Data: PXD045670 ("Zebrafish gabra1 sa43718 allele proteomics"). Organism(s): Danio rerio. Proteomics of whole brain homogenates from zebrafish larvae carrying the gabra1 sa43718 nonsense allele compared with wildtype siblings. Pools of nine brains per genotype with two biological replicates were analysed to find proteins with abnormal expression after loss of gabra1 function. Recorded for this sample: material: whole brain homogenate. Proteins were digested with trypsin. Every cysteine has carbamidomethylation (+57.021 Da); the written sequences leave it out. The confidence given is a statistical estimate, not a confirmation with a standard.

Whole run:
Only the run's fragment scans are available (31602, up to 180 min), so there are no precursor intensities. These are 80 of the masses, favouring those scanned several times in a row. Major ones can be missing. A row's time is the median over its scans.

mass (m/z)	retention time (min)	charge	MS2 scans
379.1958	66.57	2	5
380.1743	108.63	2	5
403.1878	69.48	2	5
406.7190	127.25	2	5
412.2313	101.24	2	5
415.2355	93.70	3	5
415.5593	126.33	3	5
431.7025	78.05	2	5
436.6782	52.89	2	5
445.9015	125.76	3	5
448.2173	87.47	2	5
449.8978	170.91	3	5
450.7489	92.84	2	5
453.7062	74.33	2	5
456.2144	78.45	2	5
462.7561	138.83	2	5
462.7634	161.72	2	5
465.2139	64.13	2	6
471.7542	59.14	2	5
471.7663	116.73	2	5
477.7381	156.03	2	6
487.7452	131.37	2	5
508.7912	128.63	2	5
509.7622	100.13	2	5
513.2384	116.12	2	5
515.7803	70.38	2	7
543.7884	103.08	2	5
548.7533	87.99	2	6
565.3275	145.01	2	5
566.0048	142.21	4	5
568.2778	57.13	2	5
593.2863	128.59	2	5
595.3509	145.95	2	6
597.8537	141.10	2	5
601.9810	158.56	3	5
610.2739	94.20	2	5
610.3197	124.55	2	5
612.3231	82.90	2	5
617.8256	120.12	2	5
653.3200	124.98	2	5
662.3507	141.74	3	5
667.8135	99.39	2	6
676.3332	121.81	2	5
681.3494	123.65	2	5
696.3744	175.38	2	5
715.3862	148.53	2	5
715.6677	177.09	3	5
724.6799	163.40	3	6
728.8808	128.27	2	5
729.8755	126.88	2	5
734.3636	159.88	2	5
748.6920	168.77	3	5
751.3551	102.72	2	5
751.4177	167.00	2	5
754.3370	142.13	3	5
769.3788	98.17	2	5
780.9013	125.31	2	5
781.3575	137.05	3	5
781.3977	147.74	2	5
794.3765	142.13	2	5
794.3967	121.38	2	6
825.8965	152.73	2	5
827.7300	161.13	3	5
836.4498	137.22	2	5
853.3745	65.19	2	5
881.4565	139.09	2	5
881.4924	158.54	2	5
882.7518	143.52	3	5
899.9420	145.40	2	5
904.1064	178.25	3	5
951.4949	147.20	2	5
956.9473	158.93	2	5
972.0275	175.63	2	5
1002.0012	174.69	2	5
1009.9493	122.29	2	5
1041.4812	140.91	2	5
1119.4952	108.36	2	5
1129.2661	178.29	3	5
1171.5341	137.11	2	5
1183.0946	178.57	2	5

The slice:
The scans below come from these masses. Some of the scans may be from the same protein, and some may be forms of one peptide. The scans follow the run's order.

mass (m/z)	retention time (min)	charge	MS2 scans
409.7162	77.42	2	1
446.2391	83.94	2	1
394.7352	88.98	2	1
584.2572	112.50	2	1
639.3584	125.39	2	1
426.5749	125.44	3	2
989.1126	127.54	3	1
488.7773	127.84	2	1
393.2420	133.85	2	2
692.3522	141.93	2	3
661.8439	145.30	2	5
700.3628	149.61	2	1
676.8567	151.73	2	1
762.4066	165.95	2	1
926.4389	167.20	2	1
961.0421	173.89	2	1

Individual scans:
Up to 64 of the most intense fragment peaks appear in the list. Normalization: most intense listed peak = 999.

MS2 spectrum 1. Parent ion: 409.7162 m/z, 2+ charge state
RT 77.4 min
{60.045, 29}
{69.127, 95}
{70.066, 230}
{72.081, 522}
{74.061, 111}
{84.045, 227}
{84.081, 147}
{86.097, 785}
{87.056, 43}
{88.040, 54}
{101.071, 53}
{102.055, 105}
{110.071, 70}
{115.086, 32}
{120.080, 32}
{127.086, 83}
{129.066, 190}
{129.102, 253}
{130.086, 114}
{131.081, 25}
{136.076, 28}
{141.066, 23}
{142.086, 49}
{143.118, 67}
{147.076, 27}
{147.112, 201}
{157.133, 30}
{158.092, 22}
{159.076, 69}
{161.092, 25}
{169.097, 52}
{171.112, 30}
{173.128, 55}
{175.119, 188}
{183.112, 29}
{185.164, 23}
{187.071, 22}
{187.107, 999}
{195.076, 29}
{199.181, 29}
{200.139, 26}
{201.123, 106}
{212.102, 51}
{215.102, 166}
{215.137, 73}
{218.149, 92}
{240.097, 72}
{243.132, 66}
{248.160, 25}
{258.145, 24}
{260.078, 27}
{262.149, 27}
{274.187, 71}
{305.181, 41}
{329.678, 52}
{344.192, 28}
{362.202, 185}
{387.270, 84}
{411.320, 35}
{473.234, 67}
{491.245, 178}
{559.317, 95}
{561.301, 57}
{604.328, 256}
Leading candidate: DVIEGSAK
Conf.: almost certain, 99%
From: Alpha-2-macroglobulin (a2m2h, A0A8M1QLT2)
Ion assignments:
147.112	y1+
218.149	y2+
305.181	y3+
362.202	y4+
491.245	y5+
604.328	y6+
215.102	b2+
129.102	y1-H2O+
130.086	y1-NH3+
200.139	y2-H2O+
201.123	y2-NH3+
344.192	y4-H2O+
473.234	y5-H2O+
88.040	a1+
187.107	a2+
131.081	int(SA-CO)
141.066	int(SA-H2O)
159.076	int(SA)
187.071	int(EG)
215.137	int(IE-CO)
243.132	int(IE)
60.045	immonium S
72.081	immonium V
84.045	immonium E-H2O
84.081	immonium K-NH3
86.097	immonium L/I
102.055	immonium E

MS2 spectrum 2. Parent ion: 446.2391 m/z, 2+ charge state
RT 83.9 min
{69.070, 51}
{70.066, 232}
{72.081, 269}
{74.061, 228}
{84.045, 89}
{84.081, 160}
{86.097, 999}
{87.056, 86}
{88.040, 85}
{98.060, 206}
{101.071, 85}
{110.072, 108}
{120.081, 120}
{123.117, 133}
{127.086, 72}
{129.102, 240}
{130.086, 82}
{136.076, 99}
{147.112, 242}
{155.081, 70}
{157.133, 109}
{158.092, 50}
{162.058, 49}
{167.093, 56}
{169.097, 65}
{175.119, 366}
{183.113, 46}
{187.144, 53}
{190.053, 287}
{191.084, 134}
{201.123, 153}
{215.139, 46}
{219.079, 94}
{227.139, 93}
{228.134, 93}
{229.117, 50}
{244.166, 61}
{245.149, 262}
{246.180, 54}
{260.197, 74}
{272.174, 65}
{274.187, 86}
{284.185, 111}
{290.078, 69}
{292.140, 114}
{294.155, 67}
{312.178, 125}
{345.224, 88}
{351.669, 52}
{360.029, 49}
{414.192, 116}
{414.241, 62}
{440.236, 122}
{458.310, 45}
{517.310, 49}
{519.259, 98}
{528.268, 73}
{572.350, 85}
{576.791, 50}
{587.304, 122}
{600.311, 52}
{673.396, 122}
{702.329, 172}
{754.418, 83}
Leading candidate: M[+15.9949]ATNLAVR
Conf.: almost certain, 99%
From: a variant or close relative of Alpha-2-macroglobulin (a2m2h, A0A8M1QLT2)
Ion assignments:
175.119	y1+
274.187	y2+
345.224	y3+
458.310	y4+
572.350	y5+
673.396	y6+
219.079	b2+
158.092	y1-NH3+
155.081	b2-CH4SO+
191.084	a2+
414.241	precursor-CH4SO++
72.081	immonium V
74.061	immonium T
86.097	immonium L/I
87.056	immonium N

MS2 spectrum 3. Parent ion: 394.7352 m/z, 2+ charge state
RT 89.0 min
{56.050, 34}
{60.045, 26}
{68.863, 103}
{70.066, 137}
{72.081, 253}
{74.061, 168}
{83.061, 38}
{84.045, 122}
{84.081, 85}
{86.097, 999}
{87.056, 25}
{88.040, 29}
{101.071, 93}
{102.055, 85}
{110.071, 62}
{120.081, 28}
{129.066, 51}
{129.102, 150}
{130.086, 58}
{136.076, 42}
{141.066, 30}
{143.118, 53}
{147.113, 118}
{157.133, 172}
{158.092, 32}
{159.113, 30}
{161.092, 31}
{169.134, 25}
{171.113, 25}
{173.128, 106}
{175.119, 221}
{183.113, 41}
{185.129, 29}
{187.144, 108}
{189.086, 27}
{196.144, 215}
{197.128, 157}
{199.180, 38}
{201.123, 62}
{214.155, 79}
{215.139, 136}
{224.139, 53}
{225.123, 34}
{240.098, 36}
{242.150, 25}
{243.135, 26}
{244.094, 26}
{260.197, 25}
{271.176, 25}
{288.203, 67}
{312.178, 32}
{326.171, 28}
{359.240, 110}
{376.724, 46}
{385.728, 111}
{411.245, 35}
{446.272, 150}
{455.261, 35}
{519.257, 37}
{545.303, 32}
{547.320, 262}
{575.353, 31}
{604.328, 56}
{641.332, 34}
Leading candidate: QLTSAIR
Conf.: almost certain, 99%
From: Alpha-2-macroglobulin (a2m2h, A0A8M1QLT2)
Ion assignments:
175.119	y1+
288.203	y2+
359.240	y3+
446.272	y4+
547.320	y5+
242.150	b2+
158.092	y1-NH3+
271.176	y2-NH3+
224.139	b2-H2O+
225.123	b2-NH3+
326.171	b3-NH3+
101.071	a1+
214.155	a2+
385.728	precursor-H2O++
157.133	int(AI-CO)
161.092	int(TS-CO)
185.129	int(AI)
187.144	int(LT-CO)
189.086	int(TS)
197.128	int(LT-H2O)
215.139	int(LT)
60.045	immonium S
74.061	immonium T
84.045	immonium Q-NH3
86.097	immonium L/I

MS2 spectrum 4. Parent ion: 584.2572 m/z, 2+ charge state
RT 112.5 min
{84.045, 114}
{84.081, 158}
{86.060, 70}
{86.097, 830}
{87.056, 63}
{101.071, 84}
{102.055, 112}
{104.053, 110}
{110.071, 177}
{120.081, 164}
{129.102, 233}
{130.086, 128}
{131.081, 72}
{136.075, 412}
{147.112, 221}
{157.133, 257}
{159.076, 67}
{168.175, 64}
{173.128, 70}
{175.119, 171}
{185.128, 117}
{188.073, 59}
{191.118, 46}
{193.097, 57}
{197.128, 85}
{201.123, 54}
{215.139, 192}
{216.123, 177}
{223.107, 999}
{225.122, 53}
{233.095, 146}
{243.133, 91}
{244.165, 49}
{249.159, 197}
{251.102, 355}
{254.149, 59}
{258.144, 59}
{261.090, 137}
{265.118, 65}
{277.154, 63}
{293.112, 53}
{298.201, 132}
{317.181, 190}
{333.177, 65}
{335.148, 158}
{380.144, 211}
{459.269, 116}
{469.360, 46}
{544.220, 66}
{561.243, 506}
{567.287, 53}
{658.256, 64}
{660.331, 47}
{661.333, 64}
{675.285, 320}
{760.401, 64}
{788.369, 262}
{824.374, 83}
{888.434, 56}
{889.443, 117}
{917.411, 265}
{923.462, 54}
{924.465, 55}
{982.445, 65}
Leading candidate: SYELNPECR
Conf.: almost certain, 99%
From: Alpha-2-macroglobulin (a2m2h, A0A8M1QLT2)
Ion assignments:
175.119	y1+
335.148	y2+
561.243	y4+
675.285	y5+
788.369	y6+
917.411	y7+
251.102	b2+
380.144	b3+
544.220	y4-NH3+
658.256	y5-NH3+
233.095	b2-H2O+
223.107	a2+
215.139	int(EL-CO)
225.122	int(EL-H2O)
243.133	int(EL)
265.118	int(YE-CO)
293.112	int(YE)
84.045	immonium E-H2O
86.097	immonium L/I
87.056	immonium N
102.055	immonium E
136.075	immonium Y

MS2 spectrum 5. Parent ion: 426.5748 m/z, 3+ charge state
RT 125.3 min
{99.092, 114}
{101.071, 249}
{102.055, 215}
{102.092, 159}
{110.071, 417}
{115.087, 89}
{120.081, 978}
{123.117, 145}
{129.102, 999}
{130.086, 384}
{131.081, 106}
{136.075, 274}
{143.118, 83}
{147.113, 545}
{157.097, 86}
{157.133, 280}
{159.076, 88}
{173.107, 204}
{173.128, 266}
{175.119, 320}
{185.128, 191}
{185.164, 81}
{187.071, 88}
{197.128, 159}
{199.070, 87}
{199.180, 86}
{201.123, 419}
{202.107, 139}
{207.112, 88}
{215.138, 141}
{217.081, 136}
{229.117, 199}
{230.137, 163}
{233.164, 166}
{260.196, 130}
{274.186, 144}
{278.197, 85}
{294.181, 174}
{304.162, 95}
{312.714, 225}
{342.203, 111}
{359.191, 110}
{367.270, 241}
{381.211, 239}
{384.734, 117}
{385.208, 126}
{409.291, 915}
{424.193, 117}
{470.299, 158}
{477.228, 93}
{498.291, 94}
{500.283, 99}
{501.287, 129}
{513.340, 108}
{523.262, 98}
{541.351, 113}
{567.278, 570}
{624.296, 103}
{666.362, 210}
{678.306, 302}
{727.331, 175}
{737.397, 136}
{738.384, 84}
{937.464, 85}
Leading candidate: IKVELQGESFK
Conf.: almost certain, 99%
From: a variant or close relative of Alpha-2-macroglobulin (a2m2h, A0A8M1QLT2)
Ion assignments:
147.113	y1+
294.181	y2+
381.211	y3+
567.278	y5+
937.464	y8+
470.299	b4+
384.734	b7++
129.102	y1-H2O+
130.086	y1-NH3+
678.306	y6-NH3+
342.203	int(VEL)
101.071	immonium Q
102.055	immonium E
120.081	immonium F

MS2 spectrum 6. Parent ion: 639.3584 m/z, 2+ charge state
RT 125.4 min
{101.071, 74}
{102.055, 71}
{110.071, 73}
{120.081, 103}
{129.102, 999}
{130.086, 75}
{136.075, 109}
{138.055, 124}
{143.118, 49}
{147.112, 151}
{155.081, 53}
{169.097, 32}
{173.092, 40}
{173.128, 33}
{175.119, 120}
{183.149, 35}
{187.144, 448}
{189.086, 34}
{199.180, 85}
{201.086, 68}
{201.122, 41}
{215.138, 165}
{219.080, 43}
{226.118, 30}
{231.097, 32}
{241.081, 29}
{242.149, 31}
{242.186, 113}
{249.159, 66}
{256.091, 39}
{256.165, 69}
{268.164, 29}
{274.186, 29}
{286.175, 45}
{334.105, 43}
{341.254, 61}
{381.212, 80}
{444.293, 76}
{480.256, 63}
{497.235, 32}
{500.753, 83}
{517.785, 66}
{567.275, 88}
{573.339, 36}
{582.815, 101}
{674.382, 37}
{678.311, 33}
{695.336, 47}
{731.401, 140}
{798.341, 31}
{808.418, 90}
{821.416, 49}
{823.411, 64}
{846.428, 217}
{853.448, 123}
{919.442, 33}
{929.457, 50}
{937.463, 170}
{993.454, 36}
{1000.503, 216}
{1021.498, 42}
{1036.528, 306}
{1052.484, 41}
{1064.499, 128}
The same neutral mass as scan 5, at another charge and at about the same time. Recurring here: scan 5's y1+, y3+, y5+ and y8+.
Leading candidate: IKVELQGESFK
Conf.: almost certain, 99%
From: a variant or close relative of Alpha-2-macroglobulin (a2m2h, A0A8M1QLT2)
Ion assignments:
147.112	y1+
381.212	y3+
567.275	y5+
695.336	y6+
808.418	y7+
937.463	y8+
1036.528	y9+
582.815	y10++
242.186	b2+
341.254	b3+
129.102	y1-H2O+
130.086	y1-NH3+
678.311	y6-NH3+
919.442	y8-H2O+
101.071	immonium Q
102.055	immonium E
120.081	immonium F

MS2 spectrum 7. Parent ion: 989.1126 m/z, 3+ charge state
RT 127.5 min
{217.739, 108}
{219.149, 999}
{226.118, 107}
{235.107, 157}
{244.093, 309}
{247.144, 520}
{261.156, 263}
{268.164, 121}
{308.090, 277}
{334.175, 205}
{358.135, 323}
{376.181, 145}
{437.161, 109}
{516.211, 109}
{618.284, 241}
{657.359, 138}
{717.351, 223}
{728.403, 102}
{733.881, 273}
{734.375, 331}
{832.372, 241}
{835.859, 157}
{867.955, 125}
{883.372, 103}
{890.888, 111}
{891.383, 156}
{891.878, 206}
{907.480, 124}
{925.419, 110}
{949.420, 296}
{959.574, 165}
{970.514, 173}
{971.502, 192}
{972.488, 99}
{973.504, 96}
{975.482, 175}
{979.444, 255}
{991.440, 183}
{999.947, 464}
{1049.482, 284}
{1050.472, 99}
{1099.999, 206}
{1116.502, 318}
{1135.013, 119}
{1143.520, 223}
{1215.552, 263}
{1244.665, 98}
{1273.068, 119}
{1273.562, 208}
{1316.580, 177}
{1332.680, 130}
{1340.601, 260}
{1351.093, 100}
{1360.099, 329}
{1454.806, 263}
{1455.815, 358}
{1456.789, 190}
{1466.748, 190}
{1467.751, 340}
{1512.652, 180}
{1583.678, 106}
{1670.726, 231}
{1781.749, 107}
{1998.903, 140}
Leading candidate: VFSSDGSSTVTVQSAGDSHHFDVNQDNK
Conf.: almost certain, 99%
From: Alpha-2-macroglobulin (a2m2h, A0A8M1QLT2)
Ion assignments:
261.156	y2+
376.181	y3+
618.284	y5+
717.351	y6+
832.372	y7+
979.444	y8+
1116.502	y9+
1340.601	y11+
1512.652	y13+
1583.678	y14+
1670.726	y15+
835.859	y15++
949.420	y17++
1998.903	y18+
999.947	y18++
1049.482	y19++
1099.999	y20++
1143.520	y21++
1215.552	y23++
1273.068	y24++
1316.580	y25++
1360.099	y26++
247.144	b2+
334.175	b3+
925.419	b19++
1781.749	y16-NH3+
890.888	y16-H2O++
891.383	y16-NH3++
991.440	y18-NH3++
1135.013	y21-NH3++
1351.093	y26-H2O++
1050.472	b11-H2O+
219.149	a2+
235.107	int(FS)
244.093	int(QD)
358.135	int(NQD)
891.878	y16-NH3++ M+1
1273.562	y24++ M+1

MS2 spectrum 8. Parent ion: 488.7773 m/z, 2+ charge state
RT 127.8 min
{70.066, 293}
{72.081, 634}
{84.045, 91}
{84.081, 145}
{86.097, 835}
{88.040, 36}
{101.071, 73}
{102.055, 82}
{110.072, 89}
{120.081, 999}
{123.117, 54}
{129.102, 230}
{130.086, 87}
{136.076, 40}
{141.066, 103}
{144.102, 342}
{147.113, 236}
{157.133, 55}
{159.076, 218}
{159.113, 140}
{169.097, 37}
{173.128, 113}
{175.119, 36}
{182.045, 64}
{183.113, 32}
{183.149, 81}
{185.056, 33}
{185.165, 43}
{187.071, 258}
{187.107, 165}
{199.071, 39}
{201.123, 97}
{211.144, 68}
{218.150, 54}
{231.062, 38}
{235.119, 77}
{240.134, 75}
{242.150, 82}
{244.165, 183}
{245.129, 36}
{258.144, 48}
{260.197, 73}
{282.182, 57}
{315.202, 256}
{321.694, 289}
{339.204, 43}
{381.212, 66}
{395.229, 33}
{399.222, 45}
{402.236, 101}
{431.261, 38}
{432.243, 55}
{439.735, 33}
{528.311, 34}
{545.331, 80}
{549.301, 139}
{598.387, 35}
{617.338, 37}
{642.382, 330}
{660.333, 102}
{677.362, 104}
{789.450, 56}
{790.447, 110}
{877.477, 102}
Leading candidate: VSLQFSPAK
Conf.: almost certain, 99%
From: Alpha-2-macroglobulin (a2m2h, A0A8M1QLT2)
Ion assignments:
147.113	y1+
218.150	y2+
315.202	y3+
402.236	y4+
549.301	y5+
677.362	y6+
790.447	y7+
877.477	y8+
187.107	b2+
129.102	y1-H2O+
130.086	y1-NH3+
201.123	y2-NH3+
660.333	y6-NH3+
169.097	b2-H2O+
282.182	b3-H2O+
159.113	a2+
242.150	int(LQ)
70.066	immonium P
72.081	immonium V
84.045	immonium Q-NH3
84.081	immonium K-NH3
86.097	immonium L/I
101.071	immonium Q
120.081	immonium F
Looks chimeric with: GEFPLSTPK [z=2] - b2+ 187.071, y2+ 244.165, y4+ 432.243, y5+ 545.331, y6+ 642.382, y7+ 789.450

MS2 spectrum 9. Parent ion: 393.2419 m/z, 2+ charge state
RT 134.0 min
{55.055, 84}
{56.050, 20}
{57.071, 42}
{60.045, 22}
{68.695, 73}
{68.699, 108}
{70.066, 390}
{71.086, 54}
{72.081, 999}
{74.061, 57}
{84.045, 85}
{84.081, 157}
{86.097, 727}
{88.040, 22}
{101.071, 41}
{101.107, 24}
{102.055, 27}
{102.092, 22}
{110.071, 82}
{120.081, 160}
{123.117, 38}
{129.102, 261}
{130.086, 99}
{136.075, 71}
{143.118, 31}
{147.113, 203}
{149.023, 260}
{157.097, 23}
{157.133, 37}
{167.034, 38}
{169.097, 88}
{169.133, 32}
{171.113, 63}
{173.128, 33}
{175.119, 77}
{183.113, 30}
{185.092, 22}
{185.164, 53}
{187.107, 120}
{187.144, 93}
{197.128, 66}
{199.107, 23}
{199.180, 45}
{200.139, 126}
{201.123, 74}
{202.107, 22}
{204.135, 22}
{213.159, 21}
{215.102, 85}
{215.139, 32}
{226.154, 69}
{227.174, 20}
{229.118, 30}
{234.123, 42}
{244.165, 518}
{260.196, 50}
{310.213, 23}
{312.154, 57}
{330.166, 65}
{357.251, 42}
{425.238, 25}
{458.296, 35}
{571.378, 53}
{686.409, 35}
Leading candidate: VDLTLPK
Conf.: almost certain, 99%
From: a variant or close relative of Alpha-2-macroglobulin (a2m2h, A0A8M1QLT2)
Ion assignments:
147.113	y1+
244.165	y2+
357.251	y3+
458.296	y4+
571.378	y5+
686.409	y6+
215.102	b2+
129.102	y1-H2O+
130.086	y1-NH3+
226.154	y2-H2O+
187.107	a2+
187.144	int(LT-CO)
197.128	int(LT-H2O)
201.123	int(DL-CO)
215.139	int(LT)
229.118	int(DL)
312.154	int(DLT-H2O)
330.166	int(DLT)
70.066	immonium P
72.081	immonium V
74.061	immonium T
84.081	immonium K-NH3
86.097	immonium L/I
88.040	immonium D
101.107	immonium K

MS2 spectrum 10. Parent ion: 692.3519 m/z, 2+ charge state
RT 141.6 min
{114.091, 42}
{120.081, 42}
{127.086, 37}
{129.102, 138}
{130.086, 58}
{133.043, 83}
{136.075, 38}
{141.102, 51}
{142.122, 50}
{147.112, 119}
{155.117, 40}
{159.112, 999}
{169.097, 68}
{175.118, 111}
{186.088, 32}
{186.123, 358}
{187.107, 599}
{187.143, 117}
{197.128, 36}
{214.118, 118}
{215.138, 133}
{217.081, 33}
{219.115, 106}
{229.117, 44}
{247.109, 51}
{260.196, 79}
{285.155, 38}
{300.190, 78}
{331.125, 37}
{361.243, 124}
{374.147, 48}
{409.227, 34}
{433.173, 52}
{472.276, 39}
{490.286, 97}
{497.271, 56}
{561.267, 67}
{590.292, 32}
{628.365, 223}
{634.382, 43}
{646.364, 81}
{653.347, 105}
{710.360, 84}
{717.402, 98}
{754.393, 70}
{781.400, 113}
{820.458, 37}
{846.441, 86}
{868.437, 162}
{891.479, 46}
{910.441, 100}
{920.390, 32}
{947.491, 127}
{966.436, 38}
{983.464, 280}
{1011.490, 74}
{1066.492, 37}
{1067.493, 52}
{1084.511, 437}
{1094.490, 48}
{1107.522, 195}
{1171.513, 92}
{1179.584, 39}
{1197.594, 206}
Leading candidate: SVLTDNTYETLK
Conf.: almost certain, 99%
From: a variant or close relative of Alpha-2-macroglobulin (a2m2h, A0A8M1QLT2)
Ion assignments:
147.112	y1+
260.196	y2+
361.243	y3+
490.286	y4+
653.347	y5+
754.393	y6+
868.437	y7+
983.464	y8+
1084.511	y9+
1197.594	y10+
187.107	b2+
300.190	b3+
129.102	y1-H2O+
130.086	y1-NH3+
472.276	y4-H2O+
966.436	y8-NH3+
1066.492	y9-H2O+
1067.493	y9-NH3+
1179.584	y10-H2O+
590.292	y10-H2O++
169.097	b2-H2O+
159.112	a2+
187.143	int(LT-CO)
197.128	int(LT-H2O)
215.138	int(LT)
217.081	int(TD)
331.125	int(TDN)
136.075	immonium Y
Looks chimeric with: NVCTEAGM[+15.9949]FAIR [z=2] - y1+ 175.118, b2+ 214.118, b3+ 374.147, y6+ 710.360, y7+ 781.400, y8+ 910.441, y9+ 1011.490, y10+ 1171.513

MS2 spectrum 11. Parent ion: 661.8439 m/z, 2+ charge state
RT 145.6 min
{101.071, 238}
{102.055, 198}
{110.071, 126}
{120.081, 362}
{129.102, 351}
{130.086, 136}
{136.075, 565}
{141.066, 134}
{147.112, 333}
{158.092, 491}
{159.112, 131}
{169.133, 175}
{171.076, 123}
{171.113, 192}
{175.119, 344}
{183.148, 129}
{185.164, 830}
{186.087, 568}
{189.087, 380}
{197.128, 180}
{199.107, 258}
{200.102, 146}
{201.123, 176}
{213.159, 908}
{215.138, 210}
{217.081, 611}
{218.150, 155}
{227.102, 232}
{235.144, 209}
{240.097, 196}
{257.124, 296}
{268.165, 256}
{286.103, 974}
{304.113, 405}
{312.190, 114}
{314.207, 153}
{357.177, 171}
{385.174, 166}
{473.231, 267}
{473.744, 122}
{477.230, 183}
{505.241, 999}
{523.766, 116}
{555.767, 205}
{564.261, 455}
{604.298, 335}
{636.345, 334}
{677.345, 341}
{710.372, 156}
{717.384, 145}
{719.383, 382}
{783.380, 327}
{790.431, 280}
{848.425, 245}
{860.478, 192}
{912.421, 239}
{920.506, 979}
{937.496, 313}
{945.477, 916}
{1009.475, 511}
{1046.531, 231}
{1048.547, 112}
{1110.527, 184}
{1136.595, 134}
Leading candidate: SESVPLTYEIGK
Conf.: highly likely, 90%
From: Alpha-2-macroglobulin (a2m2h, A0A8M1QLT2)
Ion assignments:
147.112	y1+
710.372	y6+
920.506	y8+
217.081	b2+
304.113	b3+
129.102	y1-H2O+
130.086	y1-NH3+
286.103	b3-H2O+
385.174	b4-H2O+
189.087	a2+
312.190	int(PLT)
604.298	int(PLTYE)
717.384	int(PLTYEI)
102.055	immonium E
136.075	immonium Y
Looks chimeric with: VLTPEM[+15.9949]YANLR [z=2] - y1+ 175.119, b2+ 213.159, b3+ 314.207, y5+ 636.345, y6+ 783.380, y7+ 912.421, y8+ 1009.475, y9+ 1110.527

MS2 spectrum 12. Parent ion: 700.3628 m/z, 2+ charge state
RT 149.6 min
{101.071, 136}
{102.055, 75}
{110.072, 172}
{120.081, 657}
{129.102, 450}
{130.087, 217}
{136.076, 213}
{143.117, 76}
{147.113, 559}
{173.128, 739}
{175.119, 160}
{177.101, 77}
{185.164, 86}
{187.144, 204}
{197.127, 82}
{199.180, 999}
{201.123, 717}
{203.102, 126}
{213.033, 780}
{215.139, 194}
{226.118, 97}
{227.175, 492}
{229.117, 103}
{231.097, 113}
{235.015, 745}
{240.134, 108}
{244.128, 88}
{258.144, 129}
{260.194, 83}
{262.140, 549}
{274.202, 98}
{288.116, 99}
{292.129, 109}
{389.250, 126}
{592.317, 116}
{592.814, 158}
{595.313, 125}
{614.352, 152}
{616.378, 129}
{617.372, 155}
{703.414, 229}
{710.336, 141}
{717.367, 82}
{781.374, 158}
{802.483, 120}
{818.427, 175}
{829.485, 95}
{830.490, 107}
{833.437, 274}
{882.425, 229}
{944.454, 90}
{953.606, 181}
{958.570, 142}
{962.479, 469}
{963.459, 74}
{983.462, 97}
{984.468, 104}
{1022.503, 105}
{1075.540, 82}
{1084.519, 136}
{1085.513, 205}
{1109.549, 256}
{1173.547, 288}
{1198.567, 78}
Leading candidate: LLSGFTADTSM[+15.9949]LK
Conf.: almost certain, 99%
From: Alpha-2-macroglobulin (a2m2h, A0A8M1QLT2)
Ion assignments:
147.113	y1+
260.194	y2+
595.313	y5+
710.336	y6+
781.374	y7+
882.425	y8+
1173.547	y11+
227.175	b2+
129.102	y1-H2O+
130.087	y1-NH3+
818.427	y8-CH4SO+
1109.549	y11-CH4SO+
199.180	a2+
240.134	int(LSG-H2O)
258.144	int(LSG)
288.116	int(TAD)
292.129	int(SGF)
120.081	immonium F

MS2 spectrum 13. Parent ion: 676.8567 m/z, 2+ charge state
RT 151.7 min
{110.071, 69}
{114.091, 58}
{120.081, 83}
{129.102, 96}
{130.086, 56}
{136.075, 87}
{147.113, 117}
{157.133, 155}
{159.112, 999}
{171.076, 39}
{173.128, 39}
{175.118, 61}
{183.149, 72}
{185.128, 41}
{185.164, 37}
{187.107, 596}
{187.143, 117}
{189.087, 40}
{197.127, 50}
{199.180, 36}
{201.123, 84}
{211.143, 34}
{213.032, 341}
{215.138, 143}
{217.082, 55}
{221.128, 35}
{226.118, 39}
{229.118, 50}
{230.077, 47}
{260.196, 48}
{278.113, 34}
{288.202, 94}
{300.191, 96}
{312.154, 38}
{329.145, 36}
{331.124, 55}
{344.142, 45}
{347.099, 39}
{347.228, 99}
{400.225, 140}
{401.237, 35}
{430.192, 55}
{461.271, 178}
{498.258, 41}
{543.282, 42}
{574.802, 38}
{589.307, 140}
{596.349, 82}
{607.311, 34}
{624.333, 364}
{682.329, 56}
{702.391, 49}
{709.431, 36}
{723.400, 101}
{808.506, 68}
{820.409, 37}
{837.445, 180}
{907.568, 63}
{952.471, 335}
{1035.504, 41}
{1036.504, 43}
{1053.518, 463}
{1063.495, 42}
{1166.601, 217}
Leading candidate: SVLTDNVYNSLK
Conf.: almost certain, 99%
From: Alpha-2-macroglobulin (a2m2h, A0A8M1QLT2)
Ion assignments:
147.113	y1+
260.196	y2+
347.228	y3+
461.271	y4+
624.333	y5+
723.400	y6+
837.445	y7+
952.471	y8+
1053.518	y9+
1166.601	y10+
187.107	b2+
300.191	b3+
401.237	b4+
129.102	y1-H2O+
130.086	y1-NH3+
607.311	y5-NH3+
1035.504	y9-H2O+
574.802	y10-H2O++
498.258	b5-H2O+
159.112	a2+
173.128	int(SL-CO)
187.143	int(LT-CO)
189.087	int(TD-CO)
197.127	int(LT-H2O)
201.123	int(SL)
215.138	int(LT)
217.082	int(TD)
230.077	int(DN)
278.113	int(YN)
329.145	int(DNV)
331.124	int(TDN)
430.192	int(TDNV)
136.075	immonium Y
1036.504	y9-H2O+ M+1

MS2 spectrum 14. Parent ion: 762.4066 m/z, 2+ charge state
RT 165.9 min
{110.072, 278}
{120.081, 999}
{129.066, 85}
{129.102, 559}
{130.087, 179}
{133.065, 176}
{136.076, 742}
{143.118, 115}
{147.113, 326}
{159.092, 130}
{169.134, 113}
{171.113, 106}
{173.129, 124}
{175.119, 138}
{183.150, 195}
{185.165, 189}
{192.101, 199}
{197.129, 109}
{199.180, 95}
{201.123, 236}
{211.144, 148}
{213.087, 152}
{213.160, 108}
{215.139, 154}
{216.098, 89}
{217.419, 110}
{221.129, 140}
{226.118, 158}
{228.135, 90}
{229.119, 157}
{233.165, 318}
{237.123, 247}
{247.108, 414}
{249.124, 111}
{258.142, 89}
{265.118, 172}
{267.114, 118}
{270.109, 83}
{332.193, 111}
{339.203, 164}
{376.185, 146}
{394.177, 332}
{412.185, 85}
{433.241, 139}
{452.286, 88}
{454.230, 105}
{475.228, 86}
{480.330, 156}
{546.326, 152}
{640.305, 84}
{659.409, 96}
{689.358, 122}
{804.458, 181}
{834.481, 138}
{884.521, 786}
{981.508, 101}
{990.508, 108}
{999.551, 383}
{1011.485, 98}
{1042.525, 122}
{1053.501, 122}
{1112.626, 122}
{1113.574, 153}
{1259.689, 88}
Leading candidate: YTFIDPQIIQSAK
Conf.: almost certain, 99%
From: Alpha-2-macroglobulin (a2m2h, A0A8M1QLT2)
Ion assignments:
147.113	y1+
433.241	y4+
546.326	y5+
659.409	y6+
884.521	y8+
999.551	y9+
1112.626	y10+
1259.689	y11+
265.118	b2+
412.185	b3+
640.305	b5+
129.102	y1-H2O+
130.087	y1-NH3+
201.123	y2-NH3+
247.108	b2-H2O+
394.177	b3-H2O+
237.123	a2+
213.087	int(DP)
216.098	int(QS)
221.129	int(TF-CO)
226.118	int(PQ)
229.119	int(ID)
249.124	int(TF)
339.203	int(PQI)
376.185	int(FID)
452.286	int(PQII)
454.230	int(IDPQ)
120.081	immonium F
136.076	immonium Y

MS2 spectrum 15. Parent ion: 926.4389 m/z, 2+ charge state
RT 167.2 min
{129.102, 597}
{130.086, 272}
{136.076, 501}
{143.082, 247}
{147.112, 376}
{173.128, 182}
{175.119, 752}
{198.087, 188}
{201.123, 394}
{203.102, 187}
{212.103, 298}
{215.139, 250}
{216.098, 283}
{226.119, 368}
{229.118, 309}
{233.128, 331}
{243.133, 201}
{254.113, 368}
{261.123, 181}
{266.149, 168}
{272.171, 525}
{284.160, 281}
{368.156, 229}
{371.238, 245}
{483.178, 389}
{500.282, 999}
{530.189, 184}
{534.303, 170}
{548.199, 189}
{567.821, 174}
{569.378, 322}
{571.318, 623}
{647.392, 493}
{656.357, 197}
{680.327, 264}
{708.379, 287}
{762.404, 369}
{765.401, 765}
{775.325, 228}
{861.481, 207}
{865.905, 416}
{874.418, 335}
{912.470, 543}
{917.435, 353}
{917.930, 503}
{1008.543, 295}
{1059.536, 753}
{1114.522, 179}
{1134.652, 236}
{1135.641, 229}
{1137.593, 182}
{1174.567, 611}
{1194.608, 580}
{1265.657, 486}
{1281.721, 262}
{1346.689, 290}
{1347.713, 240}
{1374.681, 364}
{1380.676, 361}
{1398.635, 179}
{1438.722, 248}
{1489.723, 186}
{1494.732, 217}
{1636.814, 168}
Leading candidate: QSFDSLDFFGHAPVER
Conf.: almost certain, 99%
From: Alpha-2-macroglobulin (a2m2h, A0A8M1QLT2)
Ion assignments:
175.119	y1+
500.282	y4+
571.318	y5+
708.379	y6+
765.401	y7+
912.470	y8+
1059.536	y9+
1174.567	y10+
1374.681	y12+
216.098	b2+
198.087	b2-H2O+
548.199	b5-NH3+
775.325	b7-H2O+
917.435	precursor-H2O++
917.930	precursor-NH3++

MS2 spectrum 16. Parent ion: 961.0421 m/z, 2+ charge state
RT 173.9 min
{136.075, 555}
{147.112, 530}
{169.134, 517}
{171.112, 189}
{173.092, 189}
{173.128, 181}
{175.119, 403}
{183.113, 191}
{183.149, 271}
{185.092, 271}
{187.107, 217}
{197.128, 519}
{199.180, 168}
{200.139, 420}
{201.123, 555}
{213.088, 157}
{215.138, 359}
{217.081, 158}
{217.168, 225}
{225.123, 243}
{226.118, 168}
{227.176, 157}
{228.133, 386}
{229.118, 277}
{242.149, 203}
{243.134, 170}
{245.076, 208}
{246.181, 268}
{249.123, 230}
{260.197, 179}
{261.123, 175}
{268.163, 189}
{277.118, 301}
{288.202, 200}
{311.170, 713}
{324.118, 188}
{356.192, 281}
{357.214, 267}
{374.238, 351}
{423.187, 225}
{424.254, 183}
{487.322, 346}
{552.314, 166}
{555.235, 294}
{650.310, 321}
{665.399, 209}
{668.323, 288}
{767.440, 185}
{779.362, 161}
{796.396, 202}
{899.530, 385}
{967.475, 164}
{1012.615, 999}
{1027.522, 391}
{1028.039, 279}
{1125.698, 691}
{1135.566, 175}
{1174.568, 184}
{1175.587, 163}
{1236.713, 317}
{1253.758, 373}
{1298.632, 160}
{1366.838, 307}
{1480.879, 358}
Leading candidate: EDPVNLQIGLNQIIQVK
Conf.: highly likely, 95%
From: Alpha-2-macroglobulin (a2m2h, A0A8M1QLT2)
Ion assignments:
147.112	y1+
246.181	y2+
374.238	y3+
487.322	y4+
1012.615	y9+
1125.698	y10+
1253.758	y11+
1366.838	y12+
1480.879	y13+
245.076	b2+
555.235	b5+
668.323	b6+
357.214	y3-NH3+
1236.713	y11-NH3+
324.118	b3-H2O+
423.187	b4-H2O+
650.310	b6-H2O+
779.362	b7-NH3+
217.081	a2+
311.170	int(PVN)
356.192	int(NLQ)
424.254	int(PVNL)
552.314	int(PVNLQ)
665.399	int(PVNLQI)

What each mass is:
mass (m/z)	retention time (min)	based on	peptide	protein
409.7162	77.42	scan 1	DVIEGSAK	a2m2h
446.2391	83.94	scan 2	M[+15.9949]ATNLAVR	a variant or close relative of a2m2h
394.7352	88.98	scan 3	QLTSAIR	a2m2h
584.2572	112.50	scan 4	SYELNPECR	a2m2h
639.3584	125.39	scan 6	IKVELQGESFK	a variant or close relative of a2m2h
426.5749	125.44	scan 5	IKVELQGESFK	a variant or close relative of a2m2h
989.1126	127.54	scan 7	VFSSDGSSTVTVQSAGDSHHFDVNQDNK	a2m2h
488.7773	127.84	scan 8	VSLQFSPAK	a2m2h
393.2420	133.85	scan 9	VDLTLPK	a variant or close relative of a2m2h
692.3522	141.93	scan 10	SVLTDNTYETLK	a variant or close relative of a2m2h
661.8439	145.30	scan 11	SESVPLTYEIGK	a2m2h
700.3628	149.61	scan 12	LLSGFTADTSM[+15.9949]LK	a2m2h
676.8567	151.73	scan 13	SVLTDNVYNSLK	a2m2h
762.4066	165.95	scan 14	YTFIDPQIIQSAK	a2m2h
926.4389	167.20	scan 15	QSFDSLDFFGHAPVER	a2m2h
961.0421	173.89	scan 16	EDPVNLQIGLNQIIQVK	a2m2h

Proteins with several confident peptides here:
- Scans 1, 2, 3, 4, 5, 6, 7, 8, 9, 10, 11, 12, 13, 14, 15 and 16: 15 peptides of Alpha-2-macroglobulin (a2m2h, A0A8M1QLT2) or of its close relatives.